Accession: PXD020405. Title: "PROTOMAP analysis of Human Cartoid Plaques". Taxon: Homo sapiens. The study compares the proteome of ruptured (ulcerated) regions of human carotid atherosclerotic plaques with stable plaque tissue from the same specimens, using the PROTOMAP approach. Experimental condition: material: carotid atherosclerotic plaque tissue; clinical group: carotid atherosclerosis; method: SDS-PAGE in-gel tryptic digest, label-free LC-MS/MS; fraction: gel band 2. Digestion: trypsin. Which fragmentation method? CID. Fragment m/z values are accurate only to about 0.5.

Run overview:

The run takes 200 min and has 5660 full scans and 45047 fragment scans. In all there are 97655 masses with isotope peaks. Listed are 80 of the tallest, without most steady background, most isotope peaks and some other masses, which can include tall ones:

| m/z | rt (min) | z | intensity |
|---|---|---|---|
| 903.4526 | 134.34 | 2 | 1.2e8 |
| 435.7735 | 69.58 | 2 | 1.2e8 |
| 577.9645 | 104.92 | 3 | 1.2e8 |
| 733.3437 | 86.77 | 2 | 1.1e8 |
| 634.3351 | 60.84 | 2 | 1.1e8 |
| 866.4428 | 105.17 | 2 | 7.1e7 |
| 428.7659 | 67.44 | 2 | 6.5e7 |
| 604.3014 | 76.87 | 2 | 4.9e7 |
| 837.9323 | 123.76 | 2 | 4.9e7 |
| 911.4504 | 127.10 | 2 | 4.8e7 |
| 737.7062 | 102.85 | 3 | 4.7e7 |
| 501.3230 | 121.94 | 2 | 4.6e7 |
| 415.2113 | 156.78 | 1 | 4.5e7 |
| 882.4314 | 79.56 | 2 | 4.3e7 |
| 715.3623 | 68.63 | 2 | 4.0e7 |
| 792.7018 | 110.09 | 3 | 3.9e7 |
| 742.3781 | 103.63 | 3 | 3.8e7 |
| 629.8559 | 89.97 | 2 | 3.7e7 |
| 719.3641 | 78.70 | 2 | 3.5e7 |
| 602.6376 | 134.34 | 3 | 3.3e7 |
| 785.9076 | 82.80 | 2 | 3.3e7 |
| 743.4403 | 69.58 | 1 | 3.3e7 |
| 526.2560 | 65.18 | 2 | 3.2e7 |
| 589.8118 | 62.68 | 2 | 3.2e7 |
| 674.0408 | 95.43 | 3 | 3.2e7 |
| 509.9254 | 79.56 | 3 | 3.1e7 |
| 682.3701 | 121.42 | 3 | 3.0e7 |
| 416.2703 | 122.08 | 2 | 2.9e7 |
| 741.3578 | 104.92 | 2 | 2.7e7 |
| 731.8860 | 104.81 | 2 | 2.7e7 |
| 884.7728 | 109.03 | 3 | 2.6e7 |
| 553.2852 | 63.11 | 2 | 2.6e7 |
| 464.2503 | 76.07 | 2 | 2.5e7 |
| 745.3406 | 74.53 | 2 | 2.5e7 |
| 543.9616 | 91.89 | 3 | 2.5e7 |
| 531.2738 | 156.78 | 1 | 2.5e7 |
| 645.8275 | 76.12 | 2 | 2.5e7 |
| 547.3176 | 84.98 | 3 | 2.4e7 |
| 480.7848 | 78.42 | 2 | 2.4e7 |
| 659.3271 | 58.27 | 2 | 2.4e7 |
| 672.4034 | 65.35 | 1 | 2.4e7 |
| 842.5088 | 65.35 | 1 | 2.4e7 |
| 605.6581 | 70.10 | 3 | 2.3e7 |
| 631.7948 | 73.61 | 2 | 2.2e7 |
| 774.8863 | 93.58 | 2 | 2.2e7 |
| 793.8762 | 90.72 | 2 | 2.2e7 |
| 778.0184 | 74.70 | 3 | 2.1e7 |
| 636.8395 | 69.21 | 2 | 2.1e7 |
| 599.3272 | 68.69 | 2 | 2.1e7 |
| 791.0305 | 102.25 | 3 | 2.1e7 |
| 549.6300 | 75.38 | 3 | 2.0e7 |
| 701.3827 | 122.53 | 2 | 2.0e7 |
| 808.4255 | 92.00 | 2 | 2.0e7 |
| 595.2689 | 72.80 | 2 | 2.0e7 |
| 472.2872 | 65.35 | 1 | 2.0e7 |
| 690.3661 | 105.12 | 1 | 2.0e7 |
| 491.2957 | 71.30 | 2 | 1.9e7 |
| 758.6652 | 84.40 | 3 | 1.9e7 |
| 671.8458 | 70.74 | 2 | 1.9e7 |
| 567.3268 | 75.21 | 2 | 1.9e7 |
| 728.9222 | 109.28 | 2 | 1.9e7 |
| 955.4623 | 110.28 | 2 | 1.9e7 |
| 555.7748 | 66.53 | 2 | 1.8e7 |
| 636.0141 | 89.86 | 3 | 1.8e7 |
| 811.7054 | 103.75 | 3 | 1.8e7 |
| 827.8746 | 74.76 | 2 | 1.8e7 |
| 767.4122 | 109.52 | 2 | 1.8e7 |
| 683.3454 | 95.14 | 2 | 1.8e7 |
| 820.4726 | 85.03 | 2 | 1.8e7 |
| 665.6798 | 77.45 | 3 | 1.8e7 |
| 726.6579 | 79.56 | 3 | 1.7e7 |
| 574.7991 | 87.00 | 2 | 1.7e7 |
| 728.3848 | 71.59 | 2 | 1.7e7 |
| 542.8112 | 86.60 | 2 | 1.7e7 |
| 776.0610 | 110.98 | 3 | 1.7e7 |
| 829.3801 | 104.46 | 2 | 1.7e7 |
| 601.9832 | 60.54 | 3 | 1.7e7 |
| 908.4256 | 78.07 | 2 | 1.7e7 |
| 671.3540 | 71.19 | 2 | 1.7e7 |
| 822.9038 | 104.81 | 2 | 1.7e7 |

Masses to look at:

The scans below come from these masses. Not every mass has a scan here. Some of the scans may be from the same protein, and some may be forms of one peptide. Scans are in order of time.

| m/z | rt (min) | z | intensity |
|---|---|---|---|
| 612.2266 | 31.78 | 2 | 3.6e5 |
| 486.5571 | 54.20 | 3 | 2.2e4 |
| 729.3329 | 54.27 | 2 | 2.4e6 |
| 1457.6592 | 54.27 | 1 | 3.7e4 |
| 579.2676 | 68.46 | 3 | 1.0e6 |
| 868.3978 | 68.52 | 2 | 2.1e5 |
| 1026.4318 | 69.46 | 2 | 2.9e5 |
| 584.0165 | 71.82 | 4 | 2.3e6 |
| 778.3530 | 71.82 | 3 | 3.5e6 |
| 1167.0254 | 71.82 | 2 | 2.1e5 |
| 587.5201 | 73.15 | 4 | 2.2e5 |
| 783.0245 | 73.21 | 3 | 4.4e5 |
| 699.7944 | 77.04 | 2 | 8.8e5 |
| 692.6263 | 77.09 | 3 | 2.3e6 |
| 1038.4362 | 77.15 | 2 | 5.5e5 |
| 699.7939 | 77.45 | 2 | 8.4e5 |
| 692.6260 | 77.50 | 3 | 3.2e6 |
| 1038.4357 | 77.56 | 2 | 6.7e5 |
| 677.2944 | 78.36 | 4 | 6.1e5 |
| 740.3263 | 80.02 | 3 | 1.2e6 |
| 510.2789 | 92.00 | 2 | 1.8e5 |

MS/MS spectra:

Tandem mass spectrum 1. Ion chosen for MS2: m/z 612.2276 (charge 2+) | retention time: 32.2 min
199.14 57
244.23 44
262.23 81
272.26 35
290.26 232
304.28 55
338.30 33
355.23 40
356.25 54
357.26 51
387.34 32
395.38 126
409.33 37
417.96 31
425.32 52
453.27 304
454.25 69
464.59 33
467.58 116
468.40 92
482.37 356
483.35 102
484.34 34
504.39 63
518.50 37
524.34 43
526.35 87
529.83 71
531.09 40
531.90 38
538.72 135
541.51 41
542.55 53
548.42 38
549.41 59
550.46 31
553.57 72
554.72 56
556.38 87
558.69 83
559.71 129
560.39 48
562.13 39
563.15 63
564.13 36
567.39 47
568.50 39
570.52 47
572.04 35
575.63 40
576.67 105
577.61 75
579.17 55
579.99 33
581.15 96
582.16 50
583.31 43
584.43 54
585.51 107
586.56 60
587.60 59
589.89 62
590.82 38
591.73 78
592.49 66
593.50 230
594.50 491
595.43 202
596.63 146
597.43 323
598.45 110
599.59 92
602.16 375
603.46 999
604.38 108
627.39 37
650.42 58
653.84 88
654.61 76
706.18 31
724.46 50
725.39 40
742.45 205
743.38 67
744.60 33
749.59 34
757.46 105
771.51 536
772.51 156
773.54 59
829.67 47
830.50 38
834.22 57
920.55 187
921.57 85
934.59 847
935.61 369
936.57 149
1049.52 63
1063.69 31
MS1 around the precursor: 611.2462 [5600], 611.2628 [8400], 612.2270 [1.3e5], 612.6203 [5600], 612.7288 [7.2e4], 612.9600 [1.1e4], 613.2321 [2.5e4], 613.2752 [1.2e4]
Proposed sequence: C(pam)EYC(cam)DSGYR - 70%
Annotated peaks:
  338.30 y2 +YR
  395.38 y3 +G
  482.37 y4 +S
  597.43 y5 +D
  757.46 y6 +C(cam)
  920.55 y7 +Y
  304.28 b2 +C(pam)E
  627.39 b4 +YC(cam)
  742.45 b5 +D
  290.26 y5-H2O++
  724.46 b5-H2O
  603.46 prec-H2O++
  483.35 y4 M+1
  598.45 y5 M+1
  743.38 b5 M+1
  921.57 y7 M+1

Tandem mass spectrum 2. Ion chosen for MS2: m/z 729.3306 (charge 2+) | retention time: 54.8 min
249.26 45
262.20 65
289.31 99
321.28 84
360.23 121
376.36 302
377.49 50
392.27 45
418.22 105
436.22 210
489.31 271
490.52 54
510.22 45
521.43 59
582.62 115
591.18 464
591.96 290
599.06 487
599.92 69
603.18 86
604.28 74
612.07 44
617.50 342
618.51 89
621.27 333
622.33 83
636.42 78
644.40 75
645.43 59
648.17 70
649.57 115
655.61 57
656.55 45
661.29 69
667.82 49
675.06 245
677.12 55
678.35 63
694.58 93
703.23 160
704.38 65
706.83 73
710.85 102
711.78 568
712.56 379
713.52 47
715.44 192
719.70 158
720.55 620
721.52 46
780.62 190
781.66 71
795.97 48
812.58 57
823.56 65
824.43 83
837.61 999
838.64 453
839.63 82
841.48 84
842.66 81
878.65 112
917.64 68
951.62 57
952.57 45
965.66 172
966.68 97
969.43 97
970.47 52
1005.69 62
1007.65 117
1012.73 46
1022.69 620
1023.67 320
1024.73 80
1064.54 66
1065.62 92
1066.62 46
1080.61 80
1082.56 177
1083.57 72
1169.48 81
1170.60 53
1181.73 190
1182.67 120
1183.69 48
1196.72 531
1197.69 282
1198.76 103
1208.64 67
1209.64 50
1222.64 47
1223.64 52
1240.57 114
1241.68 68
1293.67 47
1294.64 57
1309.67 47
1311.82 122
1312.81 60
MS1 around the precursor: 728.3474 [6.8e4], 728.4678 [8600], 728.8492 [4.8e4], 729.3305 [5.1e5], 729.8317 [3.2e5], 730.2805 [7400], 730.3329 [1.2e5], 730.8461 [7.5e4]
Proposed sequence: C(cam)TC(pam)GQGYQLSAAK - 90%
Annotated peaks:
  289.31 y3 +AAK
  376.36 y4 +S
  489.31 y5 +L
  617.50 y6 +Q
  780.62 y7 +Y
  837.61 y8 +G
  965.66 y9 +Q
  1022.69 y10 +G
  1196.72 y11 +C(pam)
  599.06 y11++
  649.57 y12++ +T
  262.20 b2 +C(cam)T
  436.22 b3 +C(pam)
  621.27 b5 +GQ
  678.35 b6 +G
  841.48 b7 +Y
  969.43 b8 +Q
  1082.56 b9 +L
  1169.48 b10 +S
  1240.57 b11 +A
  1311.82 b12 +A
  1005.69 y10-NH3
  418.22 b3-H2O
  661.29 b6-NH3
  824.43 b7-NH3
  1064.54 b9-H2O
  1065.62 b9-NH3
  1222.64 b11-H2O
  1223.64 b11-NH3
  1293.67 b12-H2O
  1294.64 b12-NH3
  720.55 prec-H2O++
  377.49 y4 M+1
  618.51 y6 M+1
  622.33 b5 M+1
  781.66 y7 M+1
  838.64 y8 M+1
  966.68 y9 M+1
  970.47 b8 M+1
  1023.67 y10 M+1
  1066.62 b9-NH3 M+1
  1083.57 b9 M+1
  1170.60 b10 M+1
  1197.69 y11 M+1
  1241.68 b11 M+1
  1312.81 b12 M+1

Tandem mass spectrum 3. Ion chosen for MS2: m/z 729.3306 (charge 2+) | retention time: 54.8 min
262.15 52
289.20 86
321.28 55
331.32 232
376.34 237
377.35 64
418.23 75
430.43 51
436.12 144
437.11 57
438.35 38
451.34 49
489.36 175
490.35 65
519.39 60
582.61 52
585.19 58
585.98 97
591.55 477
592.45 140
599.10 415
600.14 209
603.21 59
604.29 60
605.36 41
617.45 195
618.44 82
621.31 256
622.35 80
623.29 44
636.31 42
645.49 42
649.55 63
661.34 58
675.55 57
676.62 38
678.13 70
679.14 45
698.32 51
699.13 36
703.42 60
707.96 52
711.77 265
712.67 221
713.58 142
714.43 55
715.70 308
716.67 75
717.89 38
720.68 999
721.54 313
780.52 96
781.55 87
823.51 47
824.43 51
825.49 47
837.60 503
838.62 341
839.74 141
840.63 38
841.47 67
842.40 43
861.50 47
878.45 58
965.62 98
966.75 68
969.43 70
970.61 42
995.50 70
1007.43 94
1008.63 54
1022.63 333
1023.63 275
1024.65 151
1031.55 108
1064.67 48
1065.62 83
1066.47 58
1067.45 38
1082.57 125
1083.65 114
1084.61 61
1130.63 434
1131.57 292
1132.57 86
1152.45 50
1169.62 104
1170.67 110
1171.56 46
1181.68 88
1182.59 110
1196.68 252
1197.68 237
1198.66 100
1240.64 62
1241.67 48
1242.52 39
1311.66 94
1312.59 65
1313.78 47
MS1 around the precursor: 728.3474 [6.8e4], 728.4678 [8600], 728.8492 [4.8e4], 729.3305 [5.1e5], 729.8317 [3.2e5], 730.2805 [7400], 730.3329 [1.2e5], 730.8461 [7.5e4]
The same precursor as scan 2 and at about the same time. Recurring here: that scan's y5, y6, y7, y8, y9, y10, y11 and y11++.
Proposed sequence: C(cam)TC(pam)GQGYQLSAAK - 90%
Annotated peaks:
  289.20 y3 +AAK
  376.34 y4 +S
  489.36 y5 +L
  617.45 y6 +Q
  780.52 y7 +Y
  837.60 y8 +G
  965.62 y9 +Q
  1022.63 y10 +G
  1196.68 y11 +C(pam)
  599.10 y11++
  262.15 b2 +C(cam)T
  436.12 b3 +C(pam)
  621.31 b5 +GQ
  841.47 b7 +GY
  969.43 b8 +Q
  1082.57 b9 +L
  1169.62 b10 +S
  1240.64 b11 +A
  1311.66 b12 +A
  418.23 b3-H2O
  603.21 b5-H2O
  604.29 b5-NH3
  661.34 b6-NH3
  824.43 b7-NH3
  1152.45 b10-NH3
  720.68 prec-H2O++
  377.35 y4 M+1
  437.11 b3 M+1
  490.35 y5 M+1
  618.44 y6 M+1
  622.35 b5 M+1
  838.62 y8 M+1
  842.40 b7 M+1
  966.75 y9 M+1
  970.61 b8 M+1
  1023.63 y10 M+1
  1197.68 y11 M+1
  1241.67 b11 M+1
  1312.59 b12 M+1

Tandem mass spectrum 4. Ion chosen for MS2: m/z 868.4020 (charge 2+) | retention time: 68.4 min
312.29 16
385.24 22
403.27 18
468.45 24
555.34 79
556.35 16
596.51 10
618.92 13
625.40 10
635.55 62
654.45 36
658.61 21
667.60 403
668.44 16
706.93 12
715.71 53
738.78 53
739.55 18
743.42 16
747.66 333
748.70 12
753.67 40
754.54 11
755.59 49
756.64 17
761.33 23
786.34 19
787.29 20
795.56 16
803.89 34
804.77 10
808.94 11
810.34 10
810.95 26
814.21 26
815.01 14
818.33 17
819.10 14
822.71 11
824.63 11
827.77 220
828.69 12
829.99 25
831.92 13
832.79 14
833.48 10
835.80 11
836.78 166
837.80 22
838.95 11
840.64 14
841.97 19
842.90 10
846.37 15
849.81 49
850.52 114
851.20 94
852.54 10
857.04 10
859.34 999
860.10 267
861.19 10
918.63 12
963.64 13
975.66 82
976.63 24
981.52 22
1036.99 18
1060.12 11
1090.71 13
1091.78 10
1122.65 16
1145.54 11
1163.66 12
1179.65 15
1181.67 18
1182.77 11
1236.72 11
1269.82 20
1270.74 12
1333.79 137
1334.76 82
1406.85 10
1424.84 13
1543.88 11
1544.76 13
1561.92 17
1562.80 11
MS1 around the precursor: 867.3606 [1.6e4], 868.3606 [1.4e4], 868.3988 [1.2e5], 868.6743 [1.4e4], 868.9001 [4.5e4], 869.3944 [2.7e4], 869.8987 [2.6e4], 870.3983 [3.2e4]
Proposed sequence: EIC(cam)PGGM(ox)GYTVSGVHR - 99%
Annotated peaks:
  468.45 y4
  555.34 y5 +S
  654.45 y6 +V
  755.59 y7 +T
  975.66 y9 +GY
  1333.79 y13
  667.60 y13++
  747.66 y14++ +C(cam)
  803.89 y15++ +I
  761.33 b7
  981.52 b9 +GY
  658.61 y13-H2O++
  385.24 b3-H2O
  859.34 prec-H2O++
  556.35 y5 M+1
  756.64 y7 M+1
  976.63 y9 M+1
  1334.76 y13 M+1

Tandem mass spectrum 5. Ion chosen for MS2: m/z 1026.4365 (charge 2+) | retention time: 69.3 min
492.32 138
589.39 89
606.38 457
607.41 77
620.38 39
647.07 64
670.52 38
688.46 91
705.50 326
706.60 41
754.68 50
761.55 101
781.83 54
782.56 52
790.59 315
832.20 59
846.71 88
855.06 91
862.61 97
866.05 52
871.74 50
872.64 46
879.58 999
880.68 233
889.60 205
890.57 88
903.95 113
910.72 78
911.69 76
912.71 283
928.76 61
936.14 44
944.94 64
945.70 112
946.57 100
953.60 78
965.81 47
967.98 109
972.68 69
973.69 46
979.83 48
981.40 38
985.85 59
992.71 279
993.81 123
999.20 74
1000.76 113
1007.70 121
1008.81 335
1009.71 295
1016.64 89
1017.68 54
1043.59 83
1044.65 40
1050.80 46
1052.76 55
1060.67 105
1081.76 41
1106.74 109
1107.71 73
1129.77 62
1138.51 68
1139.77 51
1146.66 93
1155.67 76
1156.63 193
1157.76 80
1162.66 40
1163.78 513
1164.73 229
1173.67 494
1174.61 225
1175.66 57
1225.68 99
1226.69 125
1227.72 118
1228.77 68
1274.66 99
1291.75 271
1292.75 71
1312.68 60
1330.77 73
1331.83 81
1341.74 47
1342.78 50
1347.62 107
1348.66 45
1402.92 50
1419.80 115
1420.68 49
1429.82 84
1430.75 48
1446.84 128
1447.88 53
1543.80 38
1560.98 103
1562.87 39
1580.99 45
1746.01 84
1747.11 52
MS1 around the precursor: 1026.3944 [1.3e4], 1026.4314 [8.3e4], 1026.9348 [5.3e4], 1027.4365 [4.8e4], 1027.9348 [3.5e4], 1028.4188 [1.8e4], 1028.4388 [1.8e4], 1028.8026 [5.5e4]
Proposed sequence: DIDEC(cam)QQGNLC(pam)VNGQC(cam)K - 90%
Annotated peaks:
  492.32 y4
  606.38 y5 +N
  705.50 y6 +V
  879.58 y7 +C(pam)
  992.71 y8 +L
  1106.74 y9 +N
  1163.78 y10 +G
  1291.75 y11 +Q
  1419.80 y12 +Q
  790.59 y13++ +C(cam)
  855.06 y14++ +E
  912.71 y15++ +D
  761.55 b6
  889.60 b7 +Q
  1060.67 b9 +GN
  1173.67 b10 +L
  1347.62 b11 +C(pam)
  1446.84 b12 +V
  1560.98 b13 +N
  1746.01 b15 +GQ
  589.39 y5-NH3
  688.46 y6-NH3
  862.61 y7-NH3
  1146.66 y10-NH3
  1274.66 y11-NH3
  1402.92 y12-NH3
  1562.87 y13-NH3
  1043.59 b9-NH3
  1155.67 b10-H2O
  1156.63 b10-NH3
  1330.77 b11-NH3
  1429.82 b12-NH3
  1543.80 b13-NH3
  607.41 y5 M+1
  706.60 y6 M+1
  880.68 y7 M+1
  890.57 b7 M+1
  993.81 y8 M+1
  1044.65 b9-NH3 M+1
  1107.71 y9 M+1
  1157.76 b10-NH3 M+1
  1164.73 y10 M+1
  1174.61 b10 M+1
  1292.75 y11 M+1
  1348.66 b11 M+1
  1420.68 y12 M+1
  1430.75 b12-NH3 M+1
  1447.88 b12 M+1
  1747.11 b15 M+1

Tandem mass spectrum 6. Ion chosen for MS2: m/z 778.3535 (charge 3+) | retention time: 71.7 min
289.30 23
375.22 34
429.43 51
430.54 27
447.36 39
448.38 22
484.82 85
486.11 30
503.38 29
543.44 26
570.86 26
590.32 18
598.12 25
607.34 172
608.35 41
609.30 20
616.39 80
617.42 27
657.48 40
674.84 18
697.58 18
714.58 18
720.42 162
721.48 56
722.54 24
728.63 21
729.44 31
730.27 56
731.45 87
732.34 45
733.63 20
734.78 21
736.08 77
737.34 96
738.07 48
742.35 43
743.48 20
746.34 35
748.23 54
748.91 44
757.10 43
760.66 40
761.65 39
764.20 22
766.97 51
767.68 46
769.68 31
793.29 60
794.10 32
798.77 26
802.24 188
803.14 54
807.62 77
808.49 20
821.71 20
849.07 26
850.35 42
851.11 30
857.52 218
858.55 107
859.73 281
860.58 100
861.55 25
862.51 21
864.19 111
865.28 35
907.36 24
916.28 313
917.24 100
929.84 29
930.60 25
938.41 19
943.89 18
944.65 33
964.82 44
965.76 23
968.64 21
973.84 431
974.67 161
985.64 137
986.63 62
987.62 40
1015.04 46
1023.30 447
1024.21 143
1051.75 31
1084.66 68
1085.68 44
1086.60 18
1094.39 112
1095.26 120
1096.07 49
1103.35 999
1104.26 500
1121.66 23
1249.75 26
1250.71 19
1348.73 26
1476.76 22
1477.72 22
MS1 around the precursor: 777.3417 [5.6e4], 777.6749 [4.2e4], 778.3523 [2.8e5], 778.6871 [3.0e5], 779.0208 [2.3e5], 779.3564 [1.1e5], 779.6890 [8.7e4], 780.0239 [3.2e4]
Proposed sequence: KC(cam)VDIDEC(cam)TQVQHLC(cam)SQGR - 99%
Annotated peaks:
  447.36 y4
  607.34 y5 +C(cam)
  720.42 y6 +L
  857.52 y7 +H
  985.64 y8 +Q
  1084.66 y9 +V
  657.48 y11++ +TQ
  737.34 y12++ +C(cam)
  802.24 y13++ +E
  859.73 y14++ +D
  916.28 y15++ +I
  973.84 y16++ +D
  1023.30 y17++ +V
  1103.35 y18++ +C(cam)
  289.30 b2 +KC(cam)
  503.38 b4 +VD
  616.39 b5 +I
  731.45 b6 +D
  1121.66 b9 +EC(cam)T
  1249.75 b10 +Q
  1348.73 b11 +V
  1476.76 b12 +Q
  807.62 b13++ +H
  864.19 b14++ +L
  1051.75 b17++ +C(cam)SQ
  1094.39 y18-H2O++ or y18-NH3++
  608.35 y5 M+1
  617.42 b5 M+1
  721.48 y6 M+1
  732.34 b6 M+1
  858.55 y7 M+1
  986.63 y8 M+1
  1085.68 y9 M+1
  1250.71 b10 M+1
  1477.72 b12 M+1

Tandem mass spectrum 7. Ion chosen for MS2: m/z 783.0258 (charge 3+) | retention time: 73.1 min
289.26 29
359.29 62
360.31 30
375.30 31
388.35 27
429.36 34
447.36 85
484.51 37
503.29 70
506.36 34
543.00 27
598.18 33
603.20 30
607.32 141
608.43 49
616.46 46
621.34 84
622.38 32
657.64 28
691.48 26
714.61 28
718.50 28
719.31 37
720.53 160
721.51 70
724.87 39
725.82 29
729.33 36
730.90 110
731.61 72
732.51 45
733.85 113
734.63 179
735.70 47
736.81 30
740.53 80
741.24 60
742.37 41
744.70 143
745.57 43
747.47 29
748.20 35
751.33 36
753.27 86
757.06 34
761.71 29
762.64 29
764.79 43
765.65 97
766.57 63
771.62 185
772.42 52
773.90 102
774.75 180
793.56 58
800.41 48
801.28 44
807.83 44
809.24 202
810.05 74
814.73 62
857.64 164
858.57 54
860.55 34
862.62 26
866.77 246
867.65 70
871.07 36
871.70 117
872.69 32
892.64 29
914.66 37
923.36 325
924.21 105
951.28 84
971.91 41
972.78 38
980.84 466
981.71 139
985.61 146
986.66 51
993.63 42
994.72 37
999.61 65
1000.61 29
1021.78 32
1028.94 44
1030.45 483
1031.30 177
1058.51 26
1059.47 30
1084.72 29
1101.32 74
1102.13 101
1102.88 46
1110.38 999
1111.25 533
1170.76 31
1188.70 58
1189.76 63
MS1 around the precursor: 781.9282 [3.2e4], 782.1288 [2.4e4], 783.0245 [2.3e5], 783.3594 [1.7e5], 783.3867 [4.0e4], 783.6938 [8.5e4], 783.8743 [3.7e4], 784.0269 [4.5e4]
Relative to scan 6, the neutral mass is about 14.02 Da heavier. Shared peaks include that scan's b5, b6, y4, y5, y6, y7, y8 and y9. Shifted by that mass, divided by the ion's charge: scan 6's y12++ to 744.70, y13++ to 809.24, y14++ to 866.77, y15++ to 923.36, y16++ to 980.84.
Proposed sequence: KC(cam)VDIDEC(pam)TQVQHLC(cam)SQGR - 85%
Annotated peaks:
  447.36 y4
  607.32 y5 +C(cam)
  720.53 y6 +L
  857.64 y7 +H
  985.61 y8 +Q
  1084.72 y9 +V
  744.70 y12++ +C(pam)TQ
  809.24 y13++ +E
  866.77 y14++ +D
  923.36 y15++ +I
  980.84 y16++ +D
  1030.45 y17++ +V
  1110.38 y18++ +C(cam)
  740.53 y18+++
  289.26 b2 +KC(cam)
  388.35 b3 +V
  503.29 b4 +D
  616.46 b5 +I
  731.61 b6 +D
  860.55 b7 +E
  951.28 b15++
  608.43 y5 M+1
  721.51 y6 M+1
  732.51 b6 M+1
  858.57 y7 M+1
  986.66 y8 M+1

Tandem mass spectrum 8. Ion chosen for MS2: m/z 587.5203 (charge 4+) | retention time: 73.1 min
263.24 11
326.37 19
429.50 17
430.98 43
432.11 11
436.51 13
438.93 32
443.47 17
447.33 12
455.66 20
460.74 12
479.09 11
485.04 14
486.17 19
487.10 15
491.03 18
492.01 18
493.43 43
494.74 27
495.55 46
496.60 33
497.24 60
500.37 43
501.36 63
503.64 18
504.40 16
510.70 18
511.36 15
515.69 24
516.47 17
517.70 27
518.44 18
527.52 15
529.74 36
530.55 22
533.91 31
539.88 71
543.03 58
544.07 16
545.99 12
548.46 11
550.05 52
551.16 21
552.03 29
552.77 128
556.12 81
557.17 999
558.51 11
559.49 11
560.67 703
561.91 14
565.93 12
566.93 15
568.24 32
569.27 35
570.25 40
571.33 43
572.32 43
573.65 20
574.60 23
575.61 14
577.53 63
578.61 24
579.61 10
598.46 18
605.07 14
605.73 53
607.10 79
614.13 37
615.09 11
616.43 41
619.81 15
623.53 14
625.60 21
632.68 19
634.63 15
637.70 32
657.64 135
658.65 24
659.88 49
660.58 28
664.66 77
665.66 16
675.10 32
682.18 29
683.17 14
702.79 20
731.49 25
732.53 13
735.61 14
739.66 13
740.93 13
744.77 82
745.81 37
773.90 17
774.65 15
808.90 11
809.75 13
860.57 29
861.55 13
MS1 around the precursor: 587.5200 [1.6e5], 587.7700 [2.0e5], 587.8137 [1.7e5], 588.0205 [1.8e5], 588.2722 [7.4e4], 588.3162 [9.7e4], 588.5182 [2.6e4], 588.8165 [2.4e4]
The same neutral mass as scan 7, in a different charge state and at about the same time. Shared peaks include that scan's b5, b6 and y12++.
Proposed sequence: KC(cam)VDIDEC(pam)TQVQHLC(cam)SQGR - 90%
Annotated peaks:
  657.64 y11++
  744.77 y12++ +C(pam)
  616.43 b5
  731.49 b6 +D
  732.53 b6 M+1

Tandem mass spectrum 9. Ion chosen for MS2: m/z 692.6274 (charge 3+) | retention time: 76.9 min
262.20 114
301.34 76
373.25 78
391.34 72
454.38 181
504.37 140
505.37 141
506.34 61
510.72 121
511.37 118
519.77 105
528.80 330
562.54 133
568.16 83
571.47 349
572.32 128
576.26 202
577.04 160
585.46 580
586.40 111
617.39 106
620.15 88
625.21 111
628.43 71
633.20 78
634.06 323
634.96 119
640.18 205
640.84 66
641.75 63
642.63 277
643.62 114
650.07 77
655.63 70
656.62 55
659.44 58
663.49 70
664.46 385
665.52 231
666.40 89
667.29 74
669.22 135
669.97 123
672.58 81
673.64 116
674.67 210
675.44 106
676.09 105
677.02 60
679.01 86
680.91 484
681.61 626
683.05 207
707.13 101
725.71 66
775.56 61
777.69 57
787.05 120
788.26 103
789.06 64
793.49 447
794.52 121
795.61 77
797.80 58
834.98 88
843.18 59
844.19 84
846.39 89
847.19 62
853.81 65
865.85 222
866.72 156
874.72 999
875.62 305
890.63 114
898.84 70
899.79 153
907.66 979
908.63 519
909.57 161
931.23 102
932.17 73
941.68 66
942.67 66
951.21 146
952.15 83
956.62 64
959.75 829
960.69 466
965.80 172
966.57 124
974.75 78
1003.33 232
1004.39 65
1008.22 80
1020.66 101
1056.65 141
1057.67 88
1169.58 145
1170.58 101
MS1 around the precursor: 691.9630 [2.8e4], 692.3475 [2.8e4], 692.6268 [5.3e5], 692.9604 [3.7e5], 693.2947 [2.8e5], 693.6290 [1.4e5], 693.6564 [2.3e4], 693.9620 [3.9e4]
Proposed sequence: ASGLGDHC(cam)E(me)DINEC(cam)LEDK - 65% or ASGLGDHC(cam)ED(me)INEC(cam)LEDK - 15% or ASGLGD(me)HC(cam)EDINEC(cam)LEDK - 10%
Annotated peaks (first sequence):
  262.20 y2 +DK
  391.34 y3 +E
  504.37 y4 +L
  664.46 y5 +C(cam)
  793.49 y6 +E
  907.66 y7 +N
  454.38 y7++
  1020.66 y8 +I
  874.72 y14++
  931.23 y15++ +L
  959.75 y16++ +G
  1003.33 y17++ +S
  941.68 b9
  1056.65 b10 +D
  528.80 b10++
  1169.58 b11 +I
  585.46 b11++
  642.63 b12++ +N
  707.13 b13++ +E
  787.05 b14++ +C(cam)
  965.80 b17++ +LED
  373.25 y3-H2O
  775.56 y6-H2O
  301.34 a4
  640.18 y10++ or y16+++
  794.52 y6 M+1
  908.63 y7 M+1
  1057.67 b10 M+1
  1170.58 b11 M+1

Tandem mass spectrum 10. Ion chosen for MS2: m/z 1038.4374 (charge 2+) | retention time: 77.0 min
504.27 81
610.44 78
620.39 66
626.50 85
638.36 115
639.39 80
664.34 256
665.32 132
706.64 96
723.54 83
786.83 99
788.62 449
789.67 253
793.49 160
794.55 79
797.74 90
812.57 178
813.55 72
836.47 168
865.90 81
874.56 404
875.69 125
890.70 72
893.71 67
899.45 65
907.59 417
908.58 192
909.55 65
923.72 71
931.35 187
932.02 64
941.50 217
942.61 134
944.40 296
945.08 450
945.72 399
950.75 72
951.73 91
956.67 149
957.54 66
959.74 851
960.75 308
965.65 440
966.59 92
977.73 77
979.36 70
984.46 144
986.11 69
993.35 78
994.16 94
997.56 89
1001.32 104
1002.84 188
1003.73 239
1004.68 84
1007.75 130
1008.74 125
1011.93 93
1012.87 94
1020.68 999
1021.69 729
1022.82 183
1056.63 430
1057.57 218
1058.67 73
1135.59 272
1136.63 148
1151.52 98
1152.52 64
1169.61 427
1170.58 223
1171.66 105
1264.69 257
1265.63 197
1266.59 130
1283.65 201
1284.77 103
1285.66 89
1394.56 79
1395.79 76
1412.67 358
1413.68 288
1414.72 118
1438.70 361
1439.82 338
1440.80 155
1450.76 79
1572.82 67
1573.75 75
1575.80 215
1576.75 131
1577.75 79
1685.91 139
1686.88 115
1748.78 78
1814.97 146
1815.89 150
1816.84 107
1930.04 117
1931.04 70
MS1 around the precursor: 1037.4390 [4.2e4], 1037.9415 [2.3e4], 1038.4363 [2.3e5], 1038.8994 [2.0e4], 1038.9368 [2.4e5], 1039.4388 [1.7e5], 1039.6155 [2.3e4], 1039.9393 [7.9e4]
Proposed sequence: ASGLGDHC(pam)EDINEC(cam)LEDK - 90%
Annotated peaks:
  504.27 y4
  664.34 y5 +C(cam)
  793.49 y6 +E
  907.59 y7 +N
  1020.68 y8 +I
  1135.59 y9 +D
  1264.69 y10 +E
  1438.70 y11 +C(pam)
  1575.80 y12 +H
  788.62 y12++
  874.56 y14++ +GD
  959.74 y16++ +GL
  638.36 b7
  812.57 b8 +C(pam)
  941.50 b9 +E
  1056.63 b10 +D
  1169.61 b11 +I
  1283.65 b12 +N
  1412.67 b13 +E
  1572.82 b14 +C(cam)
  1685.91 b15 +L
  1814.97 b16 +E
  965.65 b17++ +D
  620.39 b7-H2O
  1151.52 b11-H2O
  1394.56 b13-H2O
  610.44 a7
  665.32 y5 M+1
  813.55 b8 M+1
  908.58 y7 M+1
  942.61 b9 M+1
  1021.69 y8 M+1
  1057.57 b10 M+1
  1136.63 y9 M+1
  1152.52 b11-H2O M+1
  1170.58 b11 M+1
  1284.77 b12 M+1
  1413.68 b13 M+1
  1439.82 y11 M+1
  1573.75 b14 M+1
  1576.75 y12 M+1
  1686.88 b15 M+1
  1815.89 b16 M+1

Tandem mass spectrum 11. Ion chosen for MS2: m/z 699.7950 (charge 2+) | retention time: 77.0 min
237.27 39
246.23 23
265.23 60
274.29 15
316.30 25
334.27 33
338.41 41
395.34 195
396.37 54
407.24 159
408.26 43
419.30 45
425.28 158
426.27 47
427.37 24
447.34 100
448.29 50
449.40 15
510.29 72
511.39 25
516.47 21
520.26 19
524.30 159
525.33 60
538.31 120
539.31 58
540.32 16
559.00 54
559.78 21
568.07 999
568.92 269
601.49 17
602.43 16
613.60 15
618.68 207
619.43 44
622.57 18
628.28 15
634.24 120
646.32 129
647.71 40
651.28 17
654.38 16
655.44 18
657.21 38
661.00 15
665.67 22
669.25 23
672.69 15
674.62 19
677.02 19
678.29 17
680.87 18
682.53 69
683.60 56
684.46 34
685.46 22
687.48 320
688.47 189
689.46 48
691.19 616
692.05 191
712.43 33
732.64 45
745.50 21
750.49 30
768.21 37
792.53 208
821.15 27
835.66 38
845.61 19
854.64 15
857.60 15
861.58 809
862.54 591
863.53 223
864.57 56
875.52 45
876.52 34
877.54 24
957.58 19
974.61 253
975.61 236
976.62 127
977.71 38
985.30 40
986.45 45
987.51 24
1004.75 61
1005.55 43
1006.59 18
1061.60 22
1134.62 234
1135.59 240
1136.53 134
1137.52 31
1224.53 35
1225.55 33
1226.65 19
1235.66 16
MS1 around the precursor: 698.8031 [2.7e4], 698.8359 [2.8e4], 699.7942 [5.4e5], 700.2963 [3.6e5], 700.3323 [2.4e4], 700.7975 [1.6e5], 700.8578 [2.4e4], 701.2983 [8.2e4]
Proposed sequence: YTC(cam)IC(pam)YEGYR - 90%
Annotated peaks:
  338.41 y2 +YR
  395.34 y3 +G
  524.30 y4 +E
  687.48 y5 +Y
  861.58 y6 +C(pam)
  974.61 y7 +I
  1134.62 y8 +C(cam)
  568.07 y8++
  618.68 y9++ +T
  265.23 b2 +YT
  425.28 b3 +C(cam)
  538.31 b4 +I
  712.43 b5 +C(pam)
  875.52 b6 +Y
  1061.60 b8 +EG
  1224.53 b9 +Y
  407.24 b3-H2O
  986.45 b7-H2O
  237.27 a2
  510.29 a4
  691.19 prec-H2O++
  396.37 y3 M+1
  426.27 b3 M+1
  525.33 y4 M+1
  539.31 b4 M+1
  688.47 y5 M+1
  987.51 b7-H2O M+1
  1225.55 b9 M+1

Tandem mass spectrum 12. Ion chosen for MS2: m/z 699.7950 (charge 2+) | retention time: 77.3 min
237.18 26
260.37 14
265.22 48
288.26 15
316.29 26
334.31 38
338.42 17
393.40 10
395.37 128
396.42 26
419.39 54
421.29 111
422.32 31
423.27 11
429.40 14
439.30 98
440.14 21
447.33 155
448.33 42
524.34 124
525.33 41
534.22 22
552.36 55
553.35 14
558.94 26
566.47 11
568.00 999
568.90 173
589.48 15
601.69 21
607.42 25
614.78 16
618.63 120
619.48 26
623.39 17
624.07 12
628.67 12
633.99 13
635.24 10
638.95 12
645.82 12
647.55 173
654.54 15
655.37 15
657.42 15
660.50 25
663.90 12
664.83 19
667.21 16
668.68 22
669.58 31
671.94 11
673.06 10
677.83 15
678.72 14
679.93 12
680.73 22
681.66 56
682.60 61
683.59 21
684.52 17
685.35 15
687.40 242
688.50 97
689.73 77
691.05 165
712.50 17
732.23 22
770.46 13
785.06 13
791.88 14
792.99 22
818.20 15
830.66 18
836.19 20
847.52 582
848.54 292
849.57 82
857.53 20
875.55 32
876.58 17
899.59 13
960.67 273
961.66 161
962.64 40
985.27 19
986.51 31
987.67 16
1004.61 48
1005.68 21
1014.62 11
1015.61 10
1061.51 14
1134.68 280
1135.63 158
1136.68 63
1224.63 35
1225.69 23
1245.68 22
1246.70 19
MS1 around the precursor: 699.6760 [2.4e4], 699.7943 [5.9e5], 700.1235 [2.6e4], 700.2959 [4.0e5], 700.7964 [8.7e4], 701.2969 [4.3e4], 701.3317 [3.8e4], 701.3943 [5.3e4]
The same precursor as scan 11 and at about the same time. A modification may sit on another residue here, which would move the fragments between the two sites. Recurring here: scan 11's b6, b9, y3, y4, y5, y8, y8++ and y9++.
Proposed sequence: YTC(pam)IC(cam)YEGYR - 90%
Annotated peaks:
  395.37 y3 +GYR
  524.34 y4 +E
  687.40 y5 +Y
  847.52 y6 +C(cam)
  960.67 y7 +I
  1134.68 y8 +C(pam)
  568.00 y8++
  618.63 y9++ +T
  265.22 b2 +YT
  439.30 b3 +C(pam)
  552.36 b4 +I
  875.55 b6 +C(cam)Y
  1004.61 b7 +E
  1224.63 b9 +GY
  669.58 y5-H2O
  421.29 b3-H2O
  986.51 b7-H2O
  237.18 a2
  691.05 prec-H2O++
  396.42 y3 M+1
  440.14 b3 M+1
  525.33 y4 M+1
  553.35 b4 M+1
  688.50 y5 M+1
  848.54 y6 M+1
  876.58 b6 M+1
  961.66 y7 M+1
  987.67 b7-H2O M+1
  1005.68 b7 M+1
  1135.63 y8 M+1
  1225.69 b9 M+1

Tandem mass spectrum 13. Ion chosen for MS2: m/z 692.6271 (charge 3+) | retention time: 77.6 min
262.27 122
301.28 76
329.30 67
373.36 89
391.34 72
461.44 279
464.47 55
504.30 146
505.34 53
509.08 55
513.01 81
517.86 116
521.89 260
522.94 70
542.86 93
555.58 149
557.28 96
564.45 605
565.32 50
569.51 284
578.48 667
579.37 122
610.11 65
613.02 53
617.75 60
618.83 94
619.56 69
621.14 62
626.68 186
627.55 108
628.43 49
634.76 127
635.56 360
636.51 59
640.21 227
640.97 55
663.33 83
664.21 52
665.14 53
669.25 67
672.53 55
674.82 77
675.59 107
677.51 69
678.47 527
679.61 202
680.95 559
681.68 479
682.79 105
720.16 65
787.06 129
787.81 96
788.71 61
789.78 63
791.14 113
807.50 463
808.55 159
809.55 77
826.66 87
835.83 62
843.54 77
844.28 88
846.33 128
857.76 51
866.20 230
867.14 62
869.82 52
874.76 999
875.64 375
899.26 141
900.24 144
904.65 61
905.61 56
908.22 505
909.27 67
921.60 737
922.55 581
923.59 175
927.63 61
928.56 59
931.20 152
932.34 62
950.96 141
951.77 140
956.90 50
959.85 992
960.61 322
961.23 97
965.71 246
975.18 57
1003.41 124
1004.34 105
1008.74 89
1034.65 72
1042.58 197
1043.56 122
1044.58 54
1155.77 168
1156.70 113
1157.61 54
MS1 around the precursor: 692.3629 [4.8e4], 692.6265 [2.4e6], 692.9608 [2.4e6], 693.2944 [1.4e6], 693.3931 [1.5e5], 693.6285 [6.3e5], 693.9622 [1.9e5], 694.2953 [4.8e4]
The same neutral mass as scan 10, in a different charge state. A modification may sit on another residue here, which would move the fragments between the two sites. Shared peaks include scan 10's b17++, y4, y14++ and y16++.
Proposed sequence: ASGLGDHC(cam)EDINEC(pam)LEDK - 90%
Annotated peaks:
  262.27 y2 +DK
  391.34 y3 +E
  504.30 y4 +L
  678.47 y5 +C(pam)
  807.50 y6 +E
  921.60 y7 +N
  461.44 y7++
  1034.65 y8 +I
  517.86 y8++
  720.16 y11++ +C(cam)ED
  846.33 y13++ +DH
  564.45 y13+++
  874.76 y14++ +G
  931.20 y15++ +L
  959.85 y16++ +G
  1003.41 y17++ +S
  329.30 b4
  927.63 b9
  464.47 b9++
  1042.58 b10 +D
  521.89 b10++
  1155.77 b11 +I
  578.48 b11++
  635.56 b12++ +N
  787.06 b14++ +EC(pam)
  843.54 b15++ +L
  908.22 b16++ +E
  965.71 b17++ +D
  373.36 y3-H2O
  513.01 b10-H2O++
  569.51 b11-H2O++
  899.26 b16-H2O++
  640.21 y10++ or y16+++
  505.34 y4 M+1
  679.61 y5 M+1
  808.55 y6 M+1
  1043.56 b10 M+1
  1156.70 b11 M+1

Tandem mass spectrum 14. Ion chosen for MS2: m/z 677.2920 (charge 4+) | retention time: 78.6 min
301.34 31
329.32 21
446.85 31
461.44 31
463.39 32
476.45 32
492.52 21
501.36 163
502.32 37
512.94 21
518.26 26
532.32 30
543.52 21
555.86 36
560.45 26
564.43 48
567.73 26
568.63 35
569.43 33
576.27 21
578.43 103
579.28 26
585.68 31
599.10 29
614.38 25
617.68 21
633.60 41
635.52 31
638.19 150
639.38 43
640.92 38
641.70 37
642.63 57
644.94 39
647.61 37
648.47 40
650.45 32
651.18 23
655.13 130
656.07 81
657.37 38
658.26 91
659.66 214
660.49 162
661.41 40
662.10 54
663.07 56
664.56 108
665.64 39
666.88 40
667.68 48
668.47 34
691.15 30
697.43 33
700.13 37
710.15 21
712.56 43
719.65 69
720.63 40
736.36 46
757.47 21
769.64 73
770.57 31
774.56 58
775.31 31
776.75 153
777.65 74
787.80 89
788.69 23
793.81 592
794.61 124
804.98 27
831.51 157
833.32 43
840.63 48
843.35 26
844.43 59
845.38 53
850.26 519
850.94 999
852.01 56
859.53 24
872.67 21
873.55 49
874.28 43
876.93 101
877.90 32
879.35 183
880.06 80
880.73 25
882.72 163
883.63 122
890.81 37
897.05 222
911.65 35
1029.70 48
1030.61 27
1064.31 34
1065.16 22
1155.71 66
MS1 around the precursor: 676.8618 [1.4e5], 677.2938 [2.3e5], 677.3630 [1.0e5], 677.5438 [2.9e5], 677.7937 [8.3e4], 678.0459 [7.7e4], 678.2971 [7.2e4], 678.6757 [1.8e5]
Proposed sequence: ASGLGDHC(cam)EDINE(me)C(cam)LEDKSVC(cam)QR - 35% or ASGLGDHC(cam)EDINEC(cam)LE(me)DKSVC(cam)QR - 15% or ASGLGDHC(cam)E(me)DINEC(cam)LEDKSVC(cam)QR - 15% or ASGLGDHC(cam)ED(me)INEC(cam)LEDKSVC(cam)QR - 5%
Annotated peaks (first sequence):
  463.39 y3 +C(cam)QR
  776.75 y12++
  793.81 y19+++
  831.51 y20+++ +L
  850.26 y21+++ +G
  879.35 y22+++ +S
  329.32 b4
  501.36 b6 +GD
  638.19 b7 +H
  1155.71 b11
  578.43 b11++
  502.32 b6 M+1
  639.38 b7 M+1

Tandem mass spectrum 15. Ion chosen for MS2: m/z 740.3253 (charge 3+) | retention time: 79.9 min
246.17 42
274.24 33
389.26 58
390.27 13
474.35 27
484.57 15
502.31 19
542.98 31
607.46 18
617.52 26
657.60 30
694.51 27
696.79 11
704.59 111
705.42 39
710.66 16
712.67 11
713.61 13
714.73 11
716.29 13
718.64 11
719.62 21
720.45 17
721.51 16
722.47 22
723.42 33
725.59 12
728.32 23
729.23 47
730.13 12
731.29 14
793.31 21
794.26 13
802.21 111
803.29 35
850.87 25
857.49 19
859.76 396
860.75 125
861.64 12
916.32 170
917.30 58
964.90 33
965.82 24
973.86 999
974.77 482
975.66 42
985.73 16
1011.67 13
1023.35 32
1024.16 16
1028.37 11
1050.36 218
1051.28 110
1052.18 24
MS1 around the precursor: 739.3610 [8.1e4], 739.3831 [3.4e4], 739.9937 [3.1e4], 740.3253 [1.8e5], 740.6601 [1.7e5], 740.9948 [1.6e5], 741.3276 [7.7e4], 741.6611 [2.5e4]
Relative to scan 6, the neutral mass is about 114.08 Da lighter. Shared peaks include scan 6's y11++, y13++, y14++, y15++ and y16++. Shifted by that mass: scan 6's b4 to 389.26 (b3 here), b6 to 617.52 (b5 here).
Proposed sequence: C(pam)VDIDEC(cam)TQVQHLC(cam)SQGR - 75%
Annotated peaks:
  542.98 y9++
  657.60 y11++ +TQ
  802.21 y13++ +EC(cam)
  859.76 y14++ +D
  916.32 y15++ +I
  973.86 y16++ +D
  274.24 b2 +C(pam)V
  389.26 b3 +D
  617.52 b5 +ID
  246.17 a2
  474.35 a4
  390.27 b3 M+1

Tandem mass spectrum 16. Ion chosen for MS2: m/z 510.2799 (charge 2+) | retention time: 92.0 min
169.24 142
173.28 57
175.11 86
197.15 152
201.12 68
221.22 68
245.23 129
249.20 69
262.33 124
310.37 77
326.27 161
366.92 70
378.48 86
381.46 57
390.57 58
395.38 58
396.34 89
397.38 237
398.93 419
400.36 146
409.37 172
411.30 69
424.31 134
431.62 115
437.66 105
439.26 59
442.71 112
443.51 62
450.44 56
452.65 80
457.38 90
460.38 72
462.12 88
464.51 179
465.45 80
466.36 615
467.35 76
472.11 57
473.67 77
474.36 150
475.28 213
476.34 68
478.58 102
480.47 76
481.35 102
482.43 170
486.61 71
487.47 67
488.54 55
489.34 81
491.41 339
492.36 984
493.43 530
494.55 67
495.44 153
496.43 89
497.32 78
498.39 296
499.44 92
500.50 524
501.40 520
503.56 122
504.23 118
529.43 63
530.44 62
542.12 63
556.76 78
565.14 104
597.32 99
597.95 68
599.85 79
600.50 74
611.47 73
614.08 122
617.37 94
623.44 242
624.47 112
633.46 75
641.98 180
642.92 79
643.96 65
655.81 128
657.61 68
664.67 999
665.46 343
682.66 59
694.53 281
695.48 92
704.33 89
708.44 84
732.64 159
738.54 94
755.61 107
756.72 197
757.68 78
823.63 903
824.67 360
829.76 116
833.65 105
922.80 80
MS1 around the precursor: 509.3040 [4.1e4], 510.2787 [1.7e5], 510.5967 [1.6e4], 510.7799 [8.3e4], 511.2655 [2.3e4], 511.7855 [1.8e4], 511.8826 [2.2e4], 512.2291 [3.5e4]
Proposed sequence: PVEALTFSR - 98%
Annotated peaks:
  175.11 y1 +R
  262.33 y2 +S
  409.37 y3 +F
  623.44 y5 +LT
  694.53 y6 +A
  823.63 y7 +E
  462.12 y8++ +V
  197.15 b2 +PV
  326.27 b3 +E
  397.38 b4 +A
  611.47 b6 +LT
  245.23 y2-NH3
  492.36 b5-H2O
  169.24 a2
  624.47 y5 M+1
  695.48 y6 M+1
  824.67 y7 M+1

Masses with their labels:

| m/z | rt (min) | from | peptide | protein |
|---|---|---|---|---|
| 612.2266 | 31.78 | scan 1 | C(pam)EYC(cam)DSGYR (uncertain) | LTBP1, if the peptide is right |
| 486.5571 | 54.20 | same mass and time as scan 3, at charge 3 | C(cam)TC(pam)GQGYQLSAAK | LTBP1 |
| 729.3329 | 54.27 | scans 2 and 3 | C(cam)TC(pam)GQGYQLSAAK | LTBP1 |
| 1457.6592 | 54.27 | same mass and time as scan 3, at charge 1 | C(cam)TC(pam)GQGYQLSAAK | LTBP1 |
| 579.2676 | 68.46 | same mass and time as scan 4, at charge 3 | EIC(cam)PGGM(ox)GYTVSGVHR | LTBP1 |
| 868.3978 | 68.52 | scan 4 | EIC(cam)PGGM(ox)GYTVSGVHR | LTBP1 |
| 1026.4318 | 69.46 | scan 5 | DIDEC(cam)QQGNLC(pam)VNGQC(cam)K | LTBP1 |
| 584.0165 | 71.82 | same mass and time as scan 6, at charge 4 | KC(cam)VDIDEC(cam)TQVQHLC(cam)SQGR | LTBP1 |
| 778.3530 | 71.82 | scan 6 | KC(cam)VDIDEC(cam)TQVQHLC(cam)SQGR | LTBP1 |
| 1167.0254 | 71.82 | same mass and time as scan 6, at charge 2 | KC(cam)VDIDEC(cam)TQVQHLC(cam)SQGR | LTBP1 |
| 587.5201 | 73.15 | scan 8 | KC(cam)VDIDEC(pam)TQVQHLC(cam)SQGR | LTBP1 |
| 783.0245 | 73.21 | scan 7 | KC(cam)VDIDEC(pam)TQVQHLC(cam)SQGR | LTBP1 |
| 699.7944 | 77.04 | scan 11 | YTC(cam)IC(pam)YEGYR | LTBP1 |
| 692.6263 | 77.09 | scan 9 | ASGLGDHC(cam)E(me)DINEC(cam)LEDK (site uncertain) | LTBP1 |
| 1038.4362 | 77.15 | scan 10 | ASGLGDHC(pam)EDINEC(cam)LEDK | LTBP1 |
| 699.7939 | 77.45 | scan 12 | YTC(pam)IC(cam)YEGYR | LTBP1 |
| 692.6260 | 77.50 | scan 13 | ASGLGDHC(cam)EDINEC(pam)LEDK | LTBP1 |
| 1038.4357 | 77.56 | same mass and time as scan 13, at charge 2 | ASGLGDHC(cam)EDINEC(pam)LEDK | LTBP1 |
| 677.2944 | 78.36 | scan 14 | ASGLGDHC(cam)EDINE(me)C(cam)LEDKSVC(cam)QR (only a guess) | LTBP1, if the peptide is right |
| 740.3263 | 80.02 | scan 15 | C(pam)VDIDEC(cam)TQVQHLC(cam)SQGR (uncertain) | LTBP1, if the peptide is right |
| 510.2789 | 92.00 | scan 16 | PVEALTFSR | LTBP1 |

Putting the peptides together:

- Scans 2, 3, 4, 5, 6, 7, 8, 9, 10, 11, 12, 13 and 16: 7 peptides of Latent-transforming growth factor beta-binding protein 1 (LTBP1, Q14766). These scans cover residues 727-742, 780-788, 896-905, 912-930, 1079-1095, 1103-1115 and 1152-1169 of its 1721 residues. Scans 1, 14 and 15 may belong here too.